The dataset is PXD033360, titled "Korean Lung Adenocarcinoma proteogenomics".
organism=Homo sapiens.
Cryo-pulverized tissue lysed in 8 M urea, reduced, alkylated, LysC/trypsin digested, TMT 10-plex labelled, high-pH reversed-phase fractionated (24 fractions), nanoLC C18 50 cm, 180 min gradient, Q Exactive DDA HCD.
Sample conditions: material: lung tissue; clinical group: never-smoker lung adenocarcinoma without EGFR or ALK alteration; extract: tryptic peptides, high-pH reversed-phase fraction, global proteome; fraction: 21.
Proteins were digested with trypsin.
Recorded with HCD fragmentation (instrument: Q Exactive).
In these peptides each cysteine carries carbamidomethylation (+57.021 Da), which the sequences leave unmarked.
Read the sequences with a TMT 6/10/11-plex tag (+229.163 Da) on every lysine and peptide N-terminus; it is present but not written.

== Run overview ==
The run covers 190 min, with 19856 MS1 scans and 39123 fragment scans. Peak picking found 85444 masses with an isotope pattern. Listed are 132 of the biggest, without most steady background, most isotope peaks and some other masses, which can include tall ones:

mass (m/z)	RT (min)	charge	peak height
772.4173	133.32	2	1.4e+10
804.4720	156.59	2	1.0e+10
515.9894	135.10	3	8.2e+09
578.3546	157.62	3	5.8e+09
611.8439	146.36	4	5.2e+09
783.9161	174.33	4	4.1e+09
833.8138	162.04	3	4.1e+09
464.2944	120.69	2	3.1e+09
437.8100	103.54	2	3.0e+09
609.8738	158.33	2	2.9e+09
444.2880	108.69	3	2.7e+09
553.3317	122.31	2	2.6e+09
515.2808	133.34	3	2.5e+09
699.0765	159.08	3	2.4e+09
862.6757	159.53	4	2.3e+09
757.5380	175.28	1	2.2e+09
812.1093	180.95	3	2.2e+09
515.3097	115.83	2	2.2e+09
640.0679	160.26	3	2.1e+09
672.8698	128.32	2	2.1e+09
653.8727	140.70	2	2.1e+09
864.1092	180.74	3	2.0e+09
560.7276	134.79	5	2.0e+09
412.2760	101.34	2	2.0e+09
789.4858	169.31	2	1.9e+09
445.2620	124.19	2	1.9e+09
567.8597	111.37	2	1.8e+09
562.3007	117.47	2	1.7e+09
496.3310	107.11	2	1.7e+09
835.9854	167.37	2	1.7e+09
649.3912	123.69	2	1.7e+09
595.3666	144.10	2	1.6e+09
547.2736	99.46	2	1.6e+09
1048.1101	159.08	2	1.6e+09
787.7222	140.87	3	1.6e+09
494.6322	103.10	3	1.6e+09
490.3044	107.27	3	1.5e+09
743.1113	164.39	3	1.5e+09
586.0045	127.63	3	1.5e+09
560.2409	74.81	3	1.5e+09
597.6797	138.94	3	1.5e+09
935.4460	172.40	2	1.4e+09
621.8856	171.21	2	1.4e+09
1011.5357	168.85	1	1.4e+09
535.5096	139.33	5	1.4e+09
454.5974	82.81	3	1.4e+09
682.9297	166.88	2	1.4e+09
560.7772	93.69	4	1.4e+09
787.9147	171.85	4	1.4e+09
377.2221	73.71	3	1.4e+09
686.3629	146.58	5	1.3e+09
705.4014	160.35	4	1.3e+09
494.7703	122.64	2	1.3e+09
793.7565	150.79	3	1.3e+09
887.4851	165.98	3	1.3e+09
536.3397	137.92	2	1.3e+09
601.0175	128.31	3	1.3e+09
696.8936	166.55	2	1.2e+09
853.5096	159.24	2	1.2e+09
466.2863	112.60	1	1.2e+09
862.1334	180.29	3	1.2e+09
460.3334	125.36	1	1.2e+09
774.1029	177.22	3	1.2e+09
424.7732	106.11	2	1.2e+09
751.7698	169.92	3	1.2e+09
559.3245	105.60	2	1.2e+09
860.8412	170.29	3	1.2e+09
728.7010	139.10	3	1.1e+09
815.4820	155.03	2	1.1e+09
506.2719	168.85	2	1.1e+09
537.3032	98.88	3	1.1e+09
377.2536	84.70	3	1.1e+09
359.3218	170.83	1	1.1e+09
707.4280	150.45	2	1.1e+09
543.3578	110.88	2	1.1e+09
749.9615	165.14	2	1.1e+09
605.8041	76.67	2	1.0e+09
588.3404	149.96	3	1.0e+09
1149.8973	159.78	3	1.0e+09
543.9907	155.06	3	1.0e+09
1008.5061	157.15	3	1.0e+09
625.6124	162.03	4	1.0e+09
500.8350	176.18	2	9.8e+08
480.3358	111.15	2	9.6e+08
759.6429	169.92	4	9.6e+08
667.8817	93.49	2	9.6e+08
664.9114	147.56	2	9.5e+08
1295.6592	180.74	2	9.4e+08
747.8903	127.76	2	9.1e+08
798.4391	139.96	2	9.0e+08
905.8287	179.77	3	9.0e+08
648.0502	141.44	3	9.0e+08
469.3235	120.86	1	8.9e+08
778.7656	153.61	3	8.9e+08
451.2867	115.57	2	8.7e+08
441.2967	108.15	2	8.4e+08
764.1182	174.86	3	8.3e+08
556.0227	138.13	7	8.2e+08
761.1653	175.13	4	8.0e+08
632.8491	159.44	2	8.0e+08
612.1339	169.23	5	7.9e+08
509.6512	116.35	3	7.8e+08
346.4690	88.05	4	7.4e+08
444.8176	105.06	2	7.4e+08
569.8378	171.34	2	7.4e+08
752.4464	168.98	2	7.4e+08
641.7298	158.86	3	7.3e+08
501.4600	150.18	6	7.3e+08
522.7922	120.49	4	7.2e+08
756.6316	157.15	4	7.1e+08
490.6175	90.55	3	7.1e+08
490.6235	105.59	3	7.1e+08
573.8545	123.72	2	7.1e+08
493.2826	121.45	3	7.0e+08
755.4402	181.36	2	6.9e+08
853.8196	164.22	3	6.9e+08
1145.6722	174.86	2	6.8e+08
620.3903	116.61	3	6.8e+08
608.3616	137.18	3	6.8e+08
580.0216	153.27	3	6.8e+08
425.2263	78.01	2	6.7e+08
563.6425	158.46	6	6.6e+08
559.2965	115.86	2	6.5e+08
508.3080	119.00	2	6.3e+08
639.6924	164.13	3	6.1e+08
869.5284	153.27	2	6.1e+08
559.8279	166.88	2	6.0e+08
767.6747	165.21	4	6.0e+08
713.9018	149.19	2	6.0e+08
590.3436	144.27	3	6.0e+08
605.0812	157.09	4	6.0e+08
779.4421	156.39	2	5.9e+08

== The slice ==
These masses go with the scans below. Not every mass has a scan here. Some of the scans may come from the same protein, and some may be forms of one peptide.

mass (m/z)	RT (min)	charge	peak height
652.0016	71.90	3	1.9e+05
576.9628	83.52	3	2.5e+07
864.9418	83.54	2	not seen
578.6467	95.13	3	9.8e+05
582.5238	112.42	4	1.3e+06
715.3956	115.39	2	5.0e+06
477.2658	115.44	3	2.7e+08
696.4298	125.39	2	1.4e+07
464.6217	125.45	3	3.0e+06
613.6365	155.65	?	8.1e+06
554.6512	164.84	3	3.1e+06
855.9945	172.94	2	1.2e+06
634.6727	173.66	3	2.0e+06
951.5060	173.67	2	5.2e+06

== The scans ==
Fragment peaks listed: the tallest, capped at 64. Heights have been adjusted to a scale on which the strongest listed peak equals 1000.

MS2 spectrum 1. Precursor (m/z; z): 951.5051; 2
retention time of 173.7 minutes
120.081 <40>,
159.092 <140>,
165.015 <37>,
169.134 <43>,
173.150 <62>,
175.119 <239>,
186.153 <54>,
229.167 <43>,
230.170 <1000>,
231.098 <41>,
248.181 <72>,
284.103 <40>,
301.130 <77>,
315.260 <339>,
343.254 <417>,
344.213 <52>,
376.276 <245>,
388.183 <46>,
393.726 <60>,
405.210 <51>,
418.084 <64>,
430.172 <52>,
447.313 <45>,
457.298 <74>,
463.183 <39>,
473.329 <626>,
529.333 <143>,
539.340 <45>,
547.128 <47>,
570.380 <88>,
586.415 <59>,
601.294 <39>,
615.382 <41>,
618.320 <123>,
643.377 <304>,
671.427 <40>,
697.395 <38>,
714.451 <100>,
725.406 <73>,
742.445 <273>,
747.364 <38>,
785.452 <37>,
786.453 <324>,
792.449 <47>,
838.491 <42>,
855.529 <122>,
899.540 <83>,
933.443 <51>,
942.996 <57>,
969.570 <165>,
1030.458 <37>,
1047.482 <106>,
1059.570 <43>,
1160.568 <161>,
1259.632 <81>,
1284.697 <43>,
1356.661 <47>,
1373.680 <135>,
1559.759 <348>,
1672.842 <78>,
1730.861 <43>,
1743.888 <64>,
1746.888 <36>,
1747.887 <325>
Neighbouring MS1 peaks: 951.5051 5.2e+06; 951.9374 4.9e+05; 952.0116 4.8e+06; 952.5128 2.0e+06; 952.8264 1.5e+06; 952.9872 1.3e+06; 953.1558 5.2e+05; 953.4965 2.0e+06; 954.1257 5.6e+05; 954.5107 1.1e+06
Likeliest peptide: IWNVINWENVTER - 99%
Explained peaks: 159.092 [W immonium], 175.119 [y1+], 230.170 [cleaved tag], 231.098 [TE internal], 301.130 [WN internal], 315.260 [a1+], 343.254 [b1+], 388.183 [y3-NH3+], 405.210 [y3+], 430.172 [NWE internal], 529.333 [b2+], 601.294 [y5-NH3+], 615.382 [a3+], 618.320 [y5+], 643.377 [b3+], 714.451 [a4+], 742.445 [b4+], 747.364 [y6+], 855.529 [b5+], 933.443 [y7+], 942.996 [prec-NH3++], 969.570 [b6+], 1030.458 [y8-NH3+], 1047.482 [y8+], 1160.568 [y9+], 1259.632 [y10+], 1284.697 [b8+], 1356.661 [y11-NH3+], 1373.680 [y11+], 1559.759 [y12+]

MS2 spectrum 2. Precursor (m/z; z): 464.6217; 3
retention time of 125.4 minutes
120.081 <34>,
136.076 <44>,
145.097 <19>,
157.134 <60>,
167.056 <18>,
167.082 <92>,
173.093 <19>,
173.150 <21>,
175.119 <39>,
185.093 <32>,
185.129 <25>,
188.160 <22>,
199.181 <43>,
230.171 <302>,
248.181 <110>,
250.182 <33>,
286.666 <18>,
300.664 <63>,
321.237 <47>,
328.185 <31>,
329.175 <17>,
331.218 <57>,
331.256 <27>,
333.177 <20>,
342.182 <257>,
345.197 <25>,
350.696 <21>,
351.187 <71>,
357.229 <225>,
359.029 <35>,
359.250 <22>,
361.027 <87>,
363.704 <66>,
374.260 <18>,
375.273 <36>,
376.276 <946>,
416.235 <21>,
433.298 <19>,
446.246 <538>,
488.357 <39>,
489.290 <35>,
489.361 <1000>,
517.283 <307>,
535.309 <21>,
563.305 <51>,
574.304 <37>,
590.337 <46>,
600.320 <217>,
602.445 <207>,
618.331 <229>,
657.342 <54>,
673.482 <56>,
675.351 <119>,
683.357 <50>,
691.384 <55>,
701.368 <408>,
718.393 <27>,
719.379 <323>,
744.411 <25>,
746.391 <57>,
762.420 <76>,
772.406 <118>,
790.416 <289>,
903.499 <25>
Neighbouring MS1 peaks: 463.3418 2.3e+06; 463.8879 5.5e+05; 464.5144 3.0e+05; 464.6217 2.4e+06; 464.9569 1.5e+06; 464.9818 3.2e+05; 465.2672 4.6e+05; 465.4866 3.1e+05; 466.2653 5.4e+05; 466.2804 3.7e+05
Likeliest peptide: TDATTAIIK - 99%
Explained peaks: 145.097 [AT-CO internal], 157.134 [AI-CO internal], 173.093 [AT internal], 185.129 [AI internal], 230.171 [cleaved tag], 331.218 [b1+], 359.250 [y1-NH3+], 376.276 [y1+], 446.246 [b2+], 489.290 [a3+], 489.361 [y2+], 517.283 [b3+], 590.337 [a4+], 600.320 [b4-H2O+], 602.445 [y3+], 618.331 [b4+], 673.482 [y4+], 691.384 [a5+], 701.368 [b5-H2O+], 719.379 [b5+], 762.420 [a6+], 772.406 [b6-H2O+], 790.416 [b6+], 903.499 [b7+]

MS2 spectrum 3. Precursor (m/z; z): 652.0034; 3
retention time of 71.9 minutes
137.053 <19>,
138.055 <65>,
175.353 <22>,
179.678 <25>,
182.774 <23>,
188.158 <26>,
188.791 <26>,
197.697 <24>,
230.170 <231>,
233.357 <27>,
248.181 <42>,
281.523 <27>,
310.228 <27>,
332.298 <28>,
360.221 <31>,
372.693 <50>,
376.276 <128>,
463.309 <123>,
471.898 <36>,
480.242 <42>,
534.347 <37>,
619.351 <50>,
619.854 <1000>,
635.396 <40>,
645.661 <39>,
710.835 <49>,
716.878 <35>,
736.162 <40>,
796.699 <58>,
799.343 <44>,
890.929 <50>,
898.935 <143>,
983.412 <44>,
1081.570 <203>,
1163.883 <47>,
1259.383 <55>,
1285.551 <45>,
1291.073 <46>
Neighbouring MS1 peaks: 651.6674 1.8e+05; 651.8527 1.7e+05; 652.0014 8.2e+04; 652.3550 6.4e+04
Likeliest peptide: ENRDQSAQCTASK isolated at M+1 - 99%
Explained peaks: 230.170 [cleaved tag], 372.693 [b4++], 376.276 [y1+], 463.309 [y2+], 480.242 [b6++], 534.347 [y3+], 635.396 [y4+], 645.661 [prec-H2O+++]

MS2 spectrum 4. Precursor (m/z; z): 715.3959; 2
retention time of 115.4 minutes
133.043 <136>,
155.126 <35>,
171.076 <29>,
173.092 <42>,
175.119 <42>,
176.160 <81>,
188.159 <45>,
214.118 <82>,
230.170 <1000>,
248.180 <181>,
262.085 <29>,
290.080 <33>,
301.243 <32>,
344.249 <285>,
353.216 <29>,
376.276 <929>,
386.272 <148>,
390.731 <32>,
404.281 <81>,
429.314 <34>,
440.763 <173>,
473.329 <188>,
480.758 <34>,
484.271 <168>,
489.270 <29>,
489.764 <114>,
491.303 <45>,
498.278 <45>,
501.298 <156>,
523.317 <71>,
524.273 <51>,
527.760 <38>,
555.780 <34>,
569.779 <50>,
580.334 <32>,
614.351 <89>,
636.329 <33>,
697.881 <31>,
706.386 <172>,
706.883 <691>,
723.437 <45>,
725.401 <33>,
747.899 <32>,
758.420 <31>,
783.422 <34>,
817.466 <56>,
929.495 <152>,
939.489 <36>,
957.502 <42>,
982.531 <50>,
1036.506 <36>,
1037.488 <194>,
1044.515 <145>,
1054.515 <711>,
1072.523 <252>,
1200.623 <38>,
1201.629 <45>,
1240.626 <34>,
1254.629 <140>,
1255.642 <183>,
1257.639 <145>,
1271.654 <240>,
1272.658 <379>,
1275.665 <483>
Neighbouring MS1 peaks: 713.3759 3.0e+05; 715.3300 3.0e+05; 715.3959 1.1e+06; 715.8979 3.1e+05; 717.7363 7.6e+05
Likeliest peptide: RDFGSFDK - 90%
Explained peaks: 230.170 [cleaved tag], 376.276 [y1+], 386.272 [b1+], 484.271 [b2-NH3+], 491.303 [y2+], 501.298 [b2+], 527.760 [b7++], 706.386 [prec-H2O++], 706.883 [prec-NH3++], 725.401 [y4+], 929.495 [y6+], 939.489 [b6+], 1036.506 [b7-H2O+], 1037.488 [b7-NH3+], 1044.515 [y7+], 1054.515 [b7+]

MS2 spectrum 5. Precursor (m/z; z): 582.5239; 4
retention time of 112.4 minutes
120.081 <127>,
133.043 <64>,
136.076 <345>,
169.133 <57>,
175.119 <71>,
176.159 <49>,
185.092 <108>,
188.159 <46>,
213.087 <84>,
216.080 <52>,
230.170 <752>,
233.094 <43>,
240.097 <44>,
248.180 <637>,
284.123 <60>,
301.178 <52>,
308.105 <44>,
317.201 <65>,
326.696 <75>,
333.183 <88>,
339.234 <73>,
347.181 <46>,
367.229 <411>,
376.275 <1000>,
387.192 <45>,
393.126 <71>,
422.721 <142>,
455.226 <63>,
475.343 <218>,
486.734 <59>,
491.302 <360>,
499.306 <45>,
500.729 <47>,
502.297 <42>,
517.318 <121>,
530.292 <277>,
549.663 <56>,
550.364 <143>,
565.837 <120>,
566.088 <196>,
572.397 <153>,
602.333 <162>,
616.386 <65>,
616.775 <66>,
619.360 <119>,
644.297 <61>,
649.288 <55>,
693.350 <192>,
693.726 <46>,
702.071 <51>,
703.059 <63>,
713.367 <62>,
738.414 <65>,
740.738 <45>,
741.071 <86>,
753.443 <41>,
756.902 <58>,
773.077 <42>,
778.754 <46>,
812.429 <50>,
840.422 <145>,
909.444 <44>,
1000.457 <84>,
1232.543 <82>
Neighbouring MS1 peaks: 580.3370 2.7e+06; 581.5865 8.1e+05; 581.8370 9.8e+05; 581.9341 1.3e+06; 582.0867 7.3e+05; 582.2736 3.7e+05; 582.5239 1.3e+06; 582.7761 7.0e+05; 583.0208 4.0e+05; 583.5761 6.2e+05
Likeliest peptide: HYYFCM(ox)MTEAEQDK - 50%; or HYYFCMM(ox)TEAEQDK - 40%
These differ only in where the modification sits.
Explained peaks under the best match: 120.081 [F immonium], 133.043 [C(cam) immonium], 136.076 [Y immonium], 230.170 [cleaved tag], 233.094 [MT internal], 301.178 [y3-H2O++], 308.105 [FC internal], 339.234 [a1+], 347.181 [b3++], 367.229 [b1+], 376.275 [y1+], 491.302 [y2+], 500.729 [b5++], 502.297 [a2+], 530.292 [b2+], 602.333 [y3-NH3+], 619.360 [y3+], 693.350 [b3+], 812.429 [a4+], 840.422 [b4+], 1000.457 [b5+]

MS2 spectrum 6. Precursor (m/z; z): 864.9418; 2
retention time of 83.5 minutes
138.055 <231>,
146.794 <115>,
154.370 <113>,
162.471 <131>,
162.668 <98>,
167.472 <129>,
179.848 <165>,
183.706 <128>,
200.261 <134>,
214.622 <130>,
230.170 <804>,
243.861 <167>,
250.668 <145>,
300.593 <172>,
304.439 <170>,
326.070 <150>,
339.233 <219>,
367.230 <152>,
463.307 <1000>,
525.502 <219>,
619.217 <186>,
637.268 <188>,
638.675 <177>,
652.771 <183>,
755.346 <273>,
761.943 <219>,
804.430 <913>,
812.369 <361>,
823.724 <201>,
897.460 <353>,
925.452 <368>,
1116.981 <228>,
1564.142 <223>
Likeliest peptide: HCNNGIPEDSK - 99%
Explained peaks: 230.170 [cleaved tag], 339.233 [a1+], 367.230 [b1+], 463.307 [y2+], 755.346 [b4+], 804.430 [y5+], 812.369 [b5+], 897.460 [a6+], 925.452 [b6+]

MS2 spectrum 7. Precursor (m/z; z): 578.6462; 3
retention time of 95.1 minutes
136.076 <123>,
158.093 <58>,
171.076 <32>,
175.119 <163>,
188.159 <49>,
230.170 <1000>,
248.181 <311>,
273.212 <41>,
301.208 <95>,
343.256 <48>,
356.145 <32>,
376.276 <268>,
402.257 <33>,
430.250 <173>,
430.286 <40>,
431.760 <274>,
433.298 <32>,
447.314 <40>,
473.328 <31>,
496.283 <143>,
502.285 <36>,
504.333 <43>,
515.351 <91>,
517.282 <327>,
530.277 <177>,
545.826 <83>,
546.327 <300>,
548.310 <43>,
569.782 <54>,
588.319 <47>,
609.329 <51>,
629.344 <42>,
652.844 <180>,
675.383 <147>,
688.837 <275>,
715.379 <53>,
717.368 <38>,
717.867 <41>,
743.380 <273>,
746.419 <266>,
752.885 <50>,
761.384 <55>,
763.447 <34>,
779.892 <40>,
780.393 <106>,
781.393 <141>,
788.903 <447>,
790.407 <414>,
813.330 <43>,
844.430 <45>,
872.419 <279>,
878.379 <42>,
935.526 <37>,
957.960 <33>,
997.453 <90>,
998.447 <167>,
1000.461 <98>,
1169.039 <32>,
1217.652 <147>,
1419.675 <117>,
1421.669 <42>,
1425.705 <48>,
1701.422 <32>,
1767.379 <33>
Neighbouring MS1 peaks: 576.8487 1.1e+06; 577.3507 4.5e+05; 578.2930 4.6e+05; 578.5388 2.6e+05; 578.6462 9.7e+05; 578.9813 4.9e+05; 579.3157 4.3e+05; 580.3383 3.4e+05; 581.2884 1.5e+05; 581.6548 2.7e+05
Likeliest peptide: AESPEEVACRK - 99%
Explained peaks: 230.170 [cleaved tag], 273.212 [a1+], 301.208 [b1+], 356.145 [PEE internal], 376.276 [y1+], 402.257 [a2+], 430.250 [b2+], 431.760 [y5++], 496.283 [y6++], 515.351 [y2-NH3+], 517.282 [b3+], 609.329 [y8++], 652.844 [y9++], 675.383 [y3-NH3+], 715.379 [a5+], 717.368 [y10++], 717.867 [y10++ M+1], 743.380 [b5+], 746.419 [y4-NH3+], 763.447 [y4+], 844.430 [a6+], 872.419 [b6+], 1217.652 [y8+]

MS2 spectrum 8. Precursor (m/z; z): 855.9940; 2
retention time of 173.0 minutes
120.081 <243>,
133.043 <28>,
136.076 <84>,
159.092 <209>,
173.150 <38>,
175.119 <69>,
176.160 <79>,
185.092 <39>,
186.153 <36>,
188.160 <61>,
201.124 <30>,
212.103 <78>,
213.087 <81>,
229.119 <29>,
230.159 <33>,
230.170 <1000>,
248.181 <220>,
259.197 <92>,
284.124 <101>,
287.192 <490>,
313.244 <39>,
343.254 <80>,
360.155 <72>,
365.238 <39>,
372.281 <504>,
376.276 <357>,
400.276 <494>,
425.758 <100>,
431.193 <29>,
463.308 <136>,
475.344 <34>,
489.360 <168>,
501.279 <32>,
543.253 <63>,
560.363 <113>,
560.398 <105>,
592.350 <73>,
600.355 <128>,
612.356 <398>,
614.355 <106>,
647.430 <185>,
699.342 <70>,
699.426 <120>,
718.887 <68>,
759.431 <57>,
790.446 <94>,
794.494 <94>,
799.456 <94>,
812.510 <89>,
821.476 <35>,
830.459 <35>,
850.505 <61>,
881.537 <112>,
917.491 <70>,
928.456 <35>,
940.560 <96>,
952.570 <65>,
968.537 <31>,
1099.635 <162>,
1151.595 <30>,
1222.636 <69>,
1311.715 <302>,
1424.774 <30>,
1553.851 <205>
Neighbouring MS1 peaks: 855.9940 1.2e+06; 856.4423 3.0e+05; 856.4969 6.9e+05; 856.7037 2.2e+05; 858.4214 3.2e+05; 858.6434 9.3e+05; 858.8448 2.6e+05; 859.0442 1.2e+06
Likeliest peptide: GLPDFASFSAKL - 99%
Explained peaks: 120.081 [F immonium], 185.092 [PD-CO internal], 213.087 [PD internal], 230.170 [cleaved tag], 259.197 [a1+], 287.192 [b1+], 360.155 [PDF internal], 372.281 [a2+], 400.276 [b2+], 431.193 [PDFA internal], 489.360 [y2+], 560.398 [y3+], 612.356 [b4+], 647.430 [y4+], 759.431 [b5+], 790.446 [b11++], 794.494 [y5+], 830.459 [b6+], 881.537 [y6+], 917.491 [b7+], 952.570 [y7+], 1099.635 [y8+], 1151.595 [b9+], 1222.636 [b10+], 1311.715 [y10+]

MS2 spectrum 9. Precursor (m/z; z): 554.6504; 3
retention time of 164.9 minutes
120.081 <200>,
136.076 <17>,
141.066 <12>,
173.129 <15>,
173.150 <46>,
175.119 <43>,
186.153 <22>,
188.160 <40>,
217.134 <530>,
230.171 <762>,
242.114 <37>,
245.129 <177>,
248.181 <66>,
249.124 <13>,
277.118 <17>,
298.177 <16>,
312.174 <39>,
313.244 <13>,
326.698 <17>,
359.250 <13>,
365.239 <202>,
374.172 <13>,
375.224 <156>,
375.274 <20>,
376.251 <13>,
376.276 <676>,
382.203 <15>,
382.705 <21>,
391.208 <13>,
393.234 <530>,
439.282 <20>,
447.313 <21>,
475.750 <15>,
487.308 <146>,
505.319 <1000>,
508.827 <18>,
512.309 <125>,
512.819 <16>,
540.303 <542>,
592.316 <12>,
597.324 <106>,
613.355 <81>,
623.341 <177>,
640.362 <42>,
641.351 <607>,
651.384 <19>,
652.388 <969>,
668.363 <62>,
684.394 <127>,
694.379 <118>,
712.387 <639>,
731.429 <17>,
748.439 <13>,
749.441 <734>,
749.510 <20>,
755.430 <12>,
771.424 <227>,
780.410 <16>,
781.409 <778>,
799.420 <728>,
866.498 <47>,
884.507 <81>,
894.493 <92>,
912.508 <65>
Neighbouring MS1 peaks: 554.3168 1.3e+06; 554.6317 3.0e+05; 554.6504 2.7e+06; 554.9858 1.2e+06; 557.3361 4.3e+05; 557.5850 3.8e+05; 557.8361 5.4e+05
Likeliest peptide: YFTASLPFEK isolated at M+1 - 99%
Explained peaks: 120.081 [F immonium], 136.076 [Y immonium], 217.134 [PF-CO internal], 230.171 [cleaved tag], 245.129 [PF internal], 249.124 [FT internal], 277.118 [FE internal], 298.177 [SLP internal], 326.698 [y3++], 359.250 [y1-NH3+], 365.239 [a1+], 374.172 [PFE internal], 375.224 [y4++], 376.276 [y1+], 393.234 [b1+], 487.308 [y2-H2O+], 505.319 [y2+], 512.309 [a2+], 540.303 [b2+], 613.355 [a3+], 623.341 [b3-H2O+], 641.351 [b3+], 652.388 [y3+], 684.394 [a4+], 694.379 [b4-H2O+], 712.387 [b4+], 731.429 [y4-H2O+], 749.441 [y4+], 771.424 [a5+], 781.409 [b5-H2O+], 799.420 [b5+], 884.507 [a6+], 894.493 [b6-H2O+], 912.508 [b6+]

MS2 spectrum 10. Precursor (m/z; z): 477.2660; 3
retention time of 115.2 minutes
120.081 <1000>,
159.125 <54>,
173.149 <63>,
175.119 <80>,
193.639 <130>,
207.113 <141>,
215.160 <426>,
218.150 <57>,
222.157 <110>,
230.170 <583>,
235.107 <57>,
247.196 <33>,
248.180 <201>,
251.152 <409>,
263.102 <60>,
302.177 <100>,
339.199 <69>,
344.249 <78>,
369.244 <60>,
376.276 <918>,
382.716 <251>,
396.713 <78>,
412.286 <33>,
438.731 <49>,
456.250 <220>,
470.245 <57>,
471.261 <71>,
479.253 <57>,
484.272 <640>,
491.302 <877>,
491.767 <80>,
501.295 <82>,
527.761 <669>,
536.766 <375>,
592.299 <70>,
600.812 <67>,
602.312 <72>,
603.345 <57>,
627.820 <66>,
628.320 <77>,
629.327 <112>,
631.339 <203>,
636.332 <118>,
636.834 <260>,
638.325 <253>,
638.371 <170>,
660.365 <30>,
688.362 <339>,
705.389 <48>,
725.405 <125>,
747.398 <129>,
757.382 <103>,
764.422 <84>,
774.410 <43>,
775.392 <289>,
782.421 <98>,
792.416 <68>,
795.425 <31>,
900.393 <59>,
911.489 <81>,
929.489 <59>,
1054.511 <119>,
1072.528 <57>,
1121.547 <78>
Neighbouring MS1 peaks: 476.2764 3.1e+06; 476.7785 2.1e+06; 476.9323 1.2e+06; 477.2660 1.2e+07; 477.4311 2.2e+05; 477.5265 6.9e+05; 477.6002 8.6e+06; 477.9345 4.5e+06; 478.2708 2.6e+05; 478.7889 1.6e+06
Same neutral mass as scan 4, in a different charge state and at about the same time. Recurring here: scan 4's b2+, b7+, b7++, y1+, y2+, y4+ and y6+.
Likeliest peptide: RDFGSFDK - 99%
Explained peaks: 120.081 [F immonium], 193.639 [b1++], 207.113 [SF-CO internal], 230.170 [cleaved tag], 235.107 [SF internal], 251.152 [b2++], 263.102 [DF internal], 376.276 [y1+], 382.716 [y5-H2O++], 396.713 [b5++], 456.250 [y6-H2O++], 470.245 [b6++], 471.261 [prec-H2O+++], 484.272 [b2-NH3+], 491.302 [y2+], 501.295 [b2+], 527.761 [b7++], 631.339 [b3-NH3+], 638.371 [y3+], 688.362 [b4-NH3+], 705.389 [b4+], 725.405 [y4+], 764.422 [y5-H2O+], 774.410 [b5-H2O+], 775.392 [b5-NH3+], 782.421 [y5+], 792.416 [b5+], 911.489 [y6-H2O+], 929.489 [y6+], 1054.511 [b7+]

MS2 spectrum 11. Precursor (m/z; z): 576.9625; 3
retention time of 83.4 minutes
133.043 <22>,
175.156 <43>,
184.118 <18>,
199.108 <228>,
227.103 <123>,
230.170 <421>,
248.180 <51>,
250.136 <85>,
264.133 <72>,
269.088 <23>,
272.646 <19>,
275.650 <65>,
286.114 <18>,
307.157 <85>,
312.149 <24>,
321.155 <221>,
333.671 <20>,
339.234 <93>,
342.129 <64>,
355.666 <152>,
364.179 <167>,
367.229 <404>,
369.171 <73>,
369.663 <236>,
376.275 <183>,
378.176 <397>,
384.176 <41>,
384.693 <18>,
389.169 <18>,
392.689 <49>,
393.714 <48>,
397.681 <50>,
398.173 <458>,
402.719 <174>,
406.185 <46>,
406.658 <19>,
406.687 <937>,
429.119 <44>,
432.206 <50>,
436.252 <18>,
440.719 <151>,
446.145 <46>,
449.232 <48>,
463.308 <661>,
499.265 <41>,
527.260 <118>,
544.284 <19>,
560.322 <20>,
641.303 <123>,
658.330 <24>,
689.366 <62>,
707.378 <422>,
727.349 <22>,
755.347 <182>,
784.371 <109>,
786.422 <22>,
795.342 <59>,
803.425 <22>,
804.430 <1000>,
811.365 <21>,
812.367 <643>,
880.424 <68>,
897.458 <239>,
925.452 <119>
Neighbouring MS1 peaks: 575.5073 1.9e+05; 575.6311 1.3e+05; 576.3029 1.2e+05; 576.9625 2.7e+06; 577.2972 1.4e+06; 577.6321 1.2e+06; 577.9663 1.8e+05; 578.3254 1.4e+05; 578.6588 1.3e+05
Same neutral mass as scan 6, at another charge and at about the same time. Shared peaks include scan 6's b1+, b4+, b5+, b6+, y2+ and y5+.
Likeliest peptide: HCNNGIPEDSK - 99%
Explained peaks: 133.043 [C(cam) immonium], 184.118 [b1++], 199.108 [PE-CO internal], 227.103 [PE internal], 230.170 [cleaved tag], 264.133 [b2++], 286.114 [NNG internal], 312.149 [b3-H2O++], 321.155 [b3++], 339.234 [a1+], 342.129 [PED internal], 367.229 [b1+], 369.171 [b4-H2O++], 369.663 [b4-NH3++], 376.275 [y1+], 378.176 [b4++], 393.714 [y5-H2O++], 397.681 [b5-H2O++], 398.173 [b5-NH3++], 402.719 [y5++], 406.687 [b5++], 446.145 [CNNG internal], 463.308 [y2+], 499.265 [a2+], 527.260 [b2+], 560.322 [y3-H2O+], 641.303 [b3+], 689.366 [y4-H2O+], 707.378 [y4+], 727.349 [a4+], 755.347 [b4+], 784.371 [a5+], 786.422 [y5-H2O+], 795.342 [b5-NH3+], 804.430 [y5+], 812.367 [b5+], 897.458 [a6+], 925.452 [b6+]

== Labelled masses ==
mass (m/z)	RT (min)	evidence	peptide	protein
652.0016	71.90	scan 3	ENRDQSAQCTASK isolated at M+1	HUWE1
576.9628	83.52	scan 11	HCNNGIPEDSK	NIBAN2
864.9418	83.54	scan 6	HCNNGIPEDSK	NIBAN2
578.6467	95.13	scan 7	AESPEEVACRK	HUWE1
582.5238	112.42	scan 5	HYYFCM(ox)MTEAEQDK (site uncertain)	NIBAN2
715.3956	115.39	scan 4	RDFGSFDK	SOD2
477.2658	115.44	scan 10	RDFGSFDK	SOD2
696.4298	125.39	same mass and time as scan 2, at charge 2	TDATTAIIK	HUWE1
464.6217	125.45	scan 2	TDATTAIIK	HUWE1
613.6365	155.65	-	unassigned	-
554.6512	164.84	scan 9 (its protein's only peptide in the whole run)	YFTASLPFEK isolated at M+1	ITGAX (rests on one peptide)
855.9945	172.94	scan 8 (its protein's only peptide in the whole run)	GLPDFASFSAKL	DECR2 (rests on one peptide)
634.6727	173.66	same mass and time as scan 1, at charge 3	IWNVINWENVTER	SOD2
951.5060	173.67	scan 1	IWNVINWENVTER	SOD2

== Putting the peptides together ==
- Scans 1, 4 and 10: 2 peptides of Superoxide dismutase [Mn], mitochondrial (SOD2, P04179). These scans cover residues 123-130 and 204-216 of its 222 residues.
- Scans 2, 3 and 7: 3 peptides of E3 ubiquitin-protein ligase HUWE1 (HUWE1, Q7Z6Z7). These scans cover residues 675-683, 1393-1403 and 2713-2725 of its 4374 residues.
- Scans 5, 6 and 11: 2 peptides of Protein Niban 2 (NIBAN2, Q96TA1). These scans cover residues 169-182 and 193-203 of its 746 residues.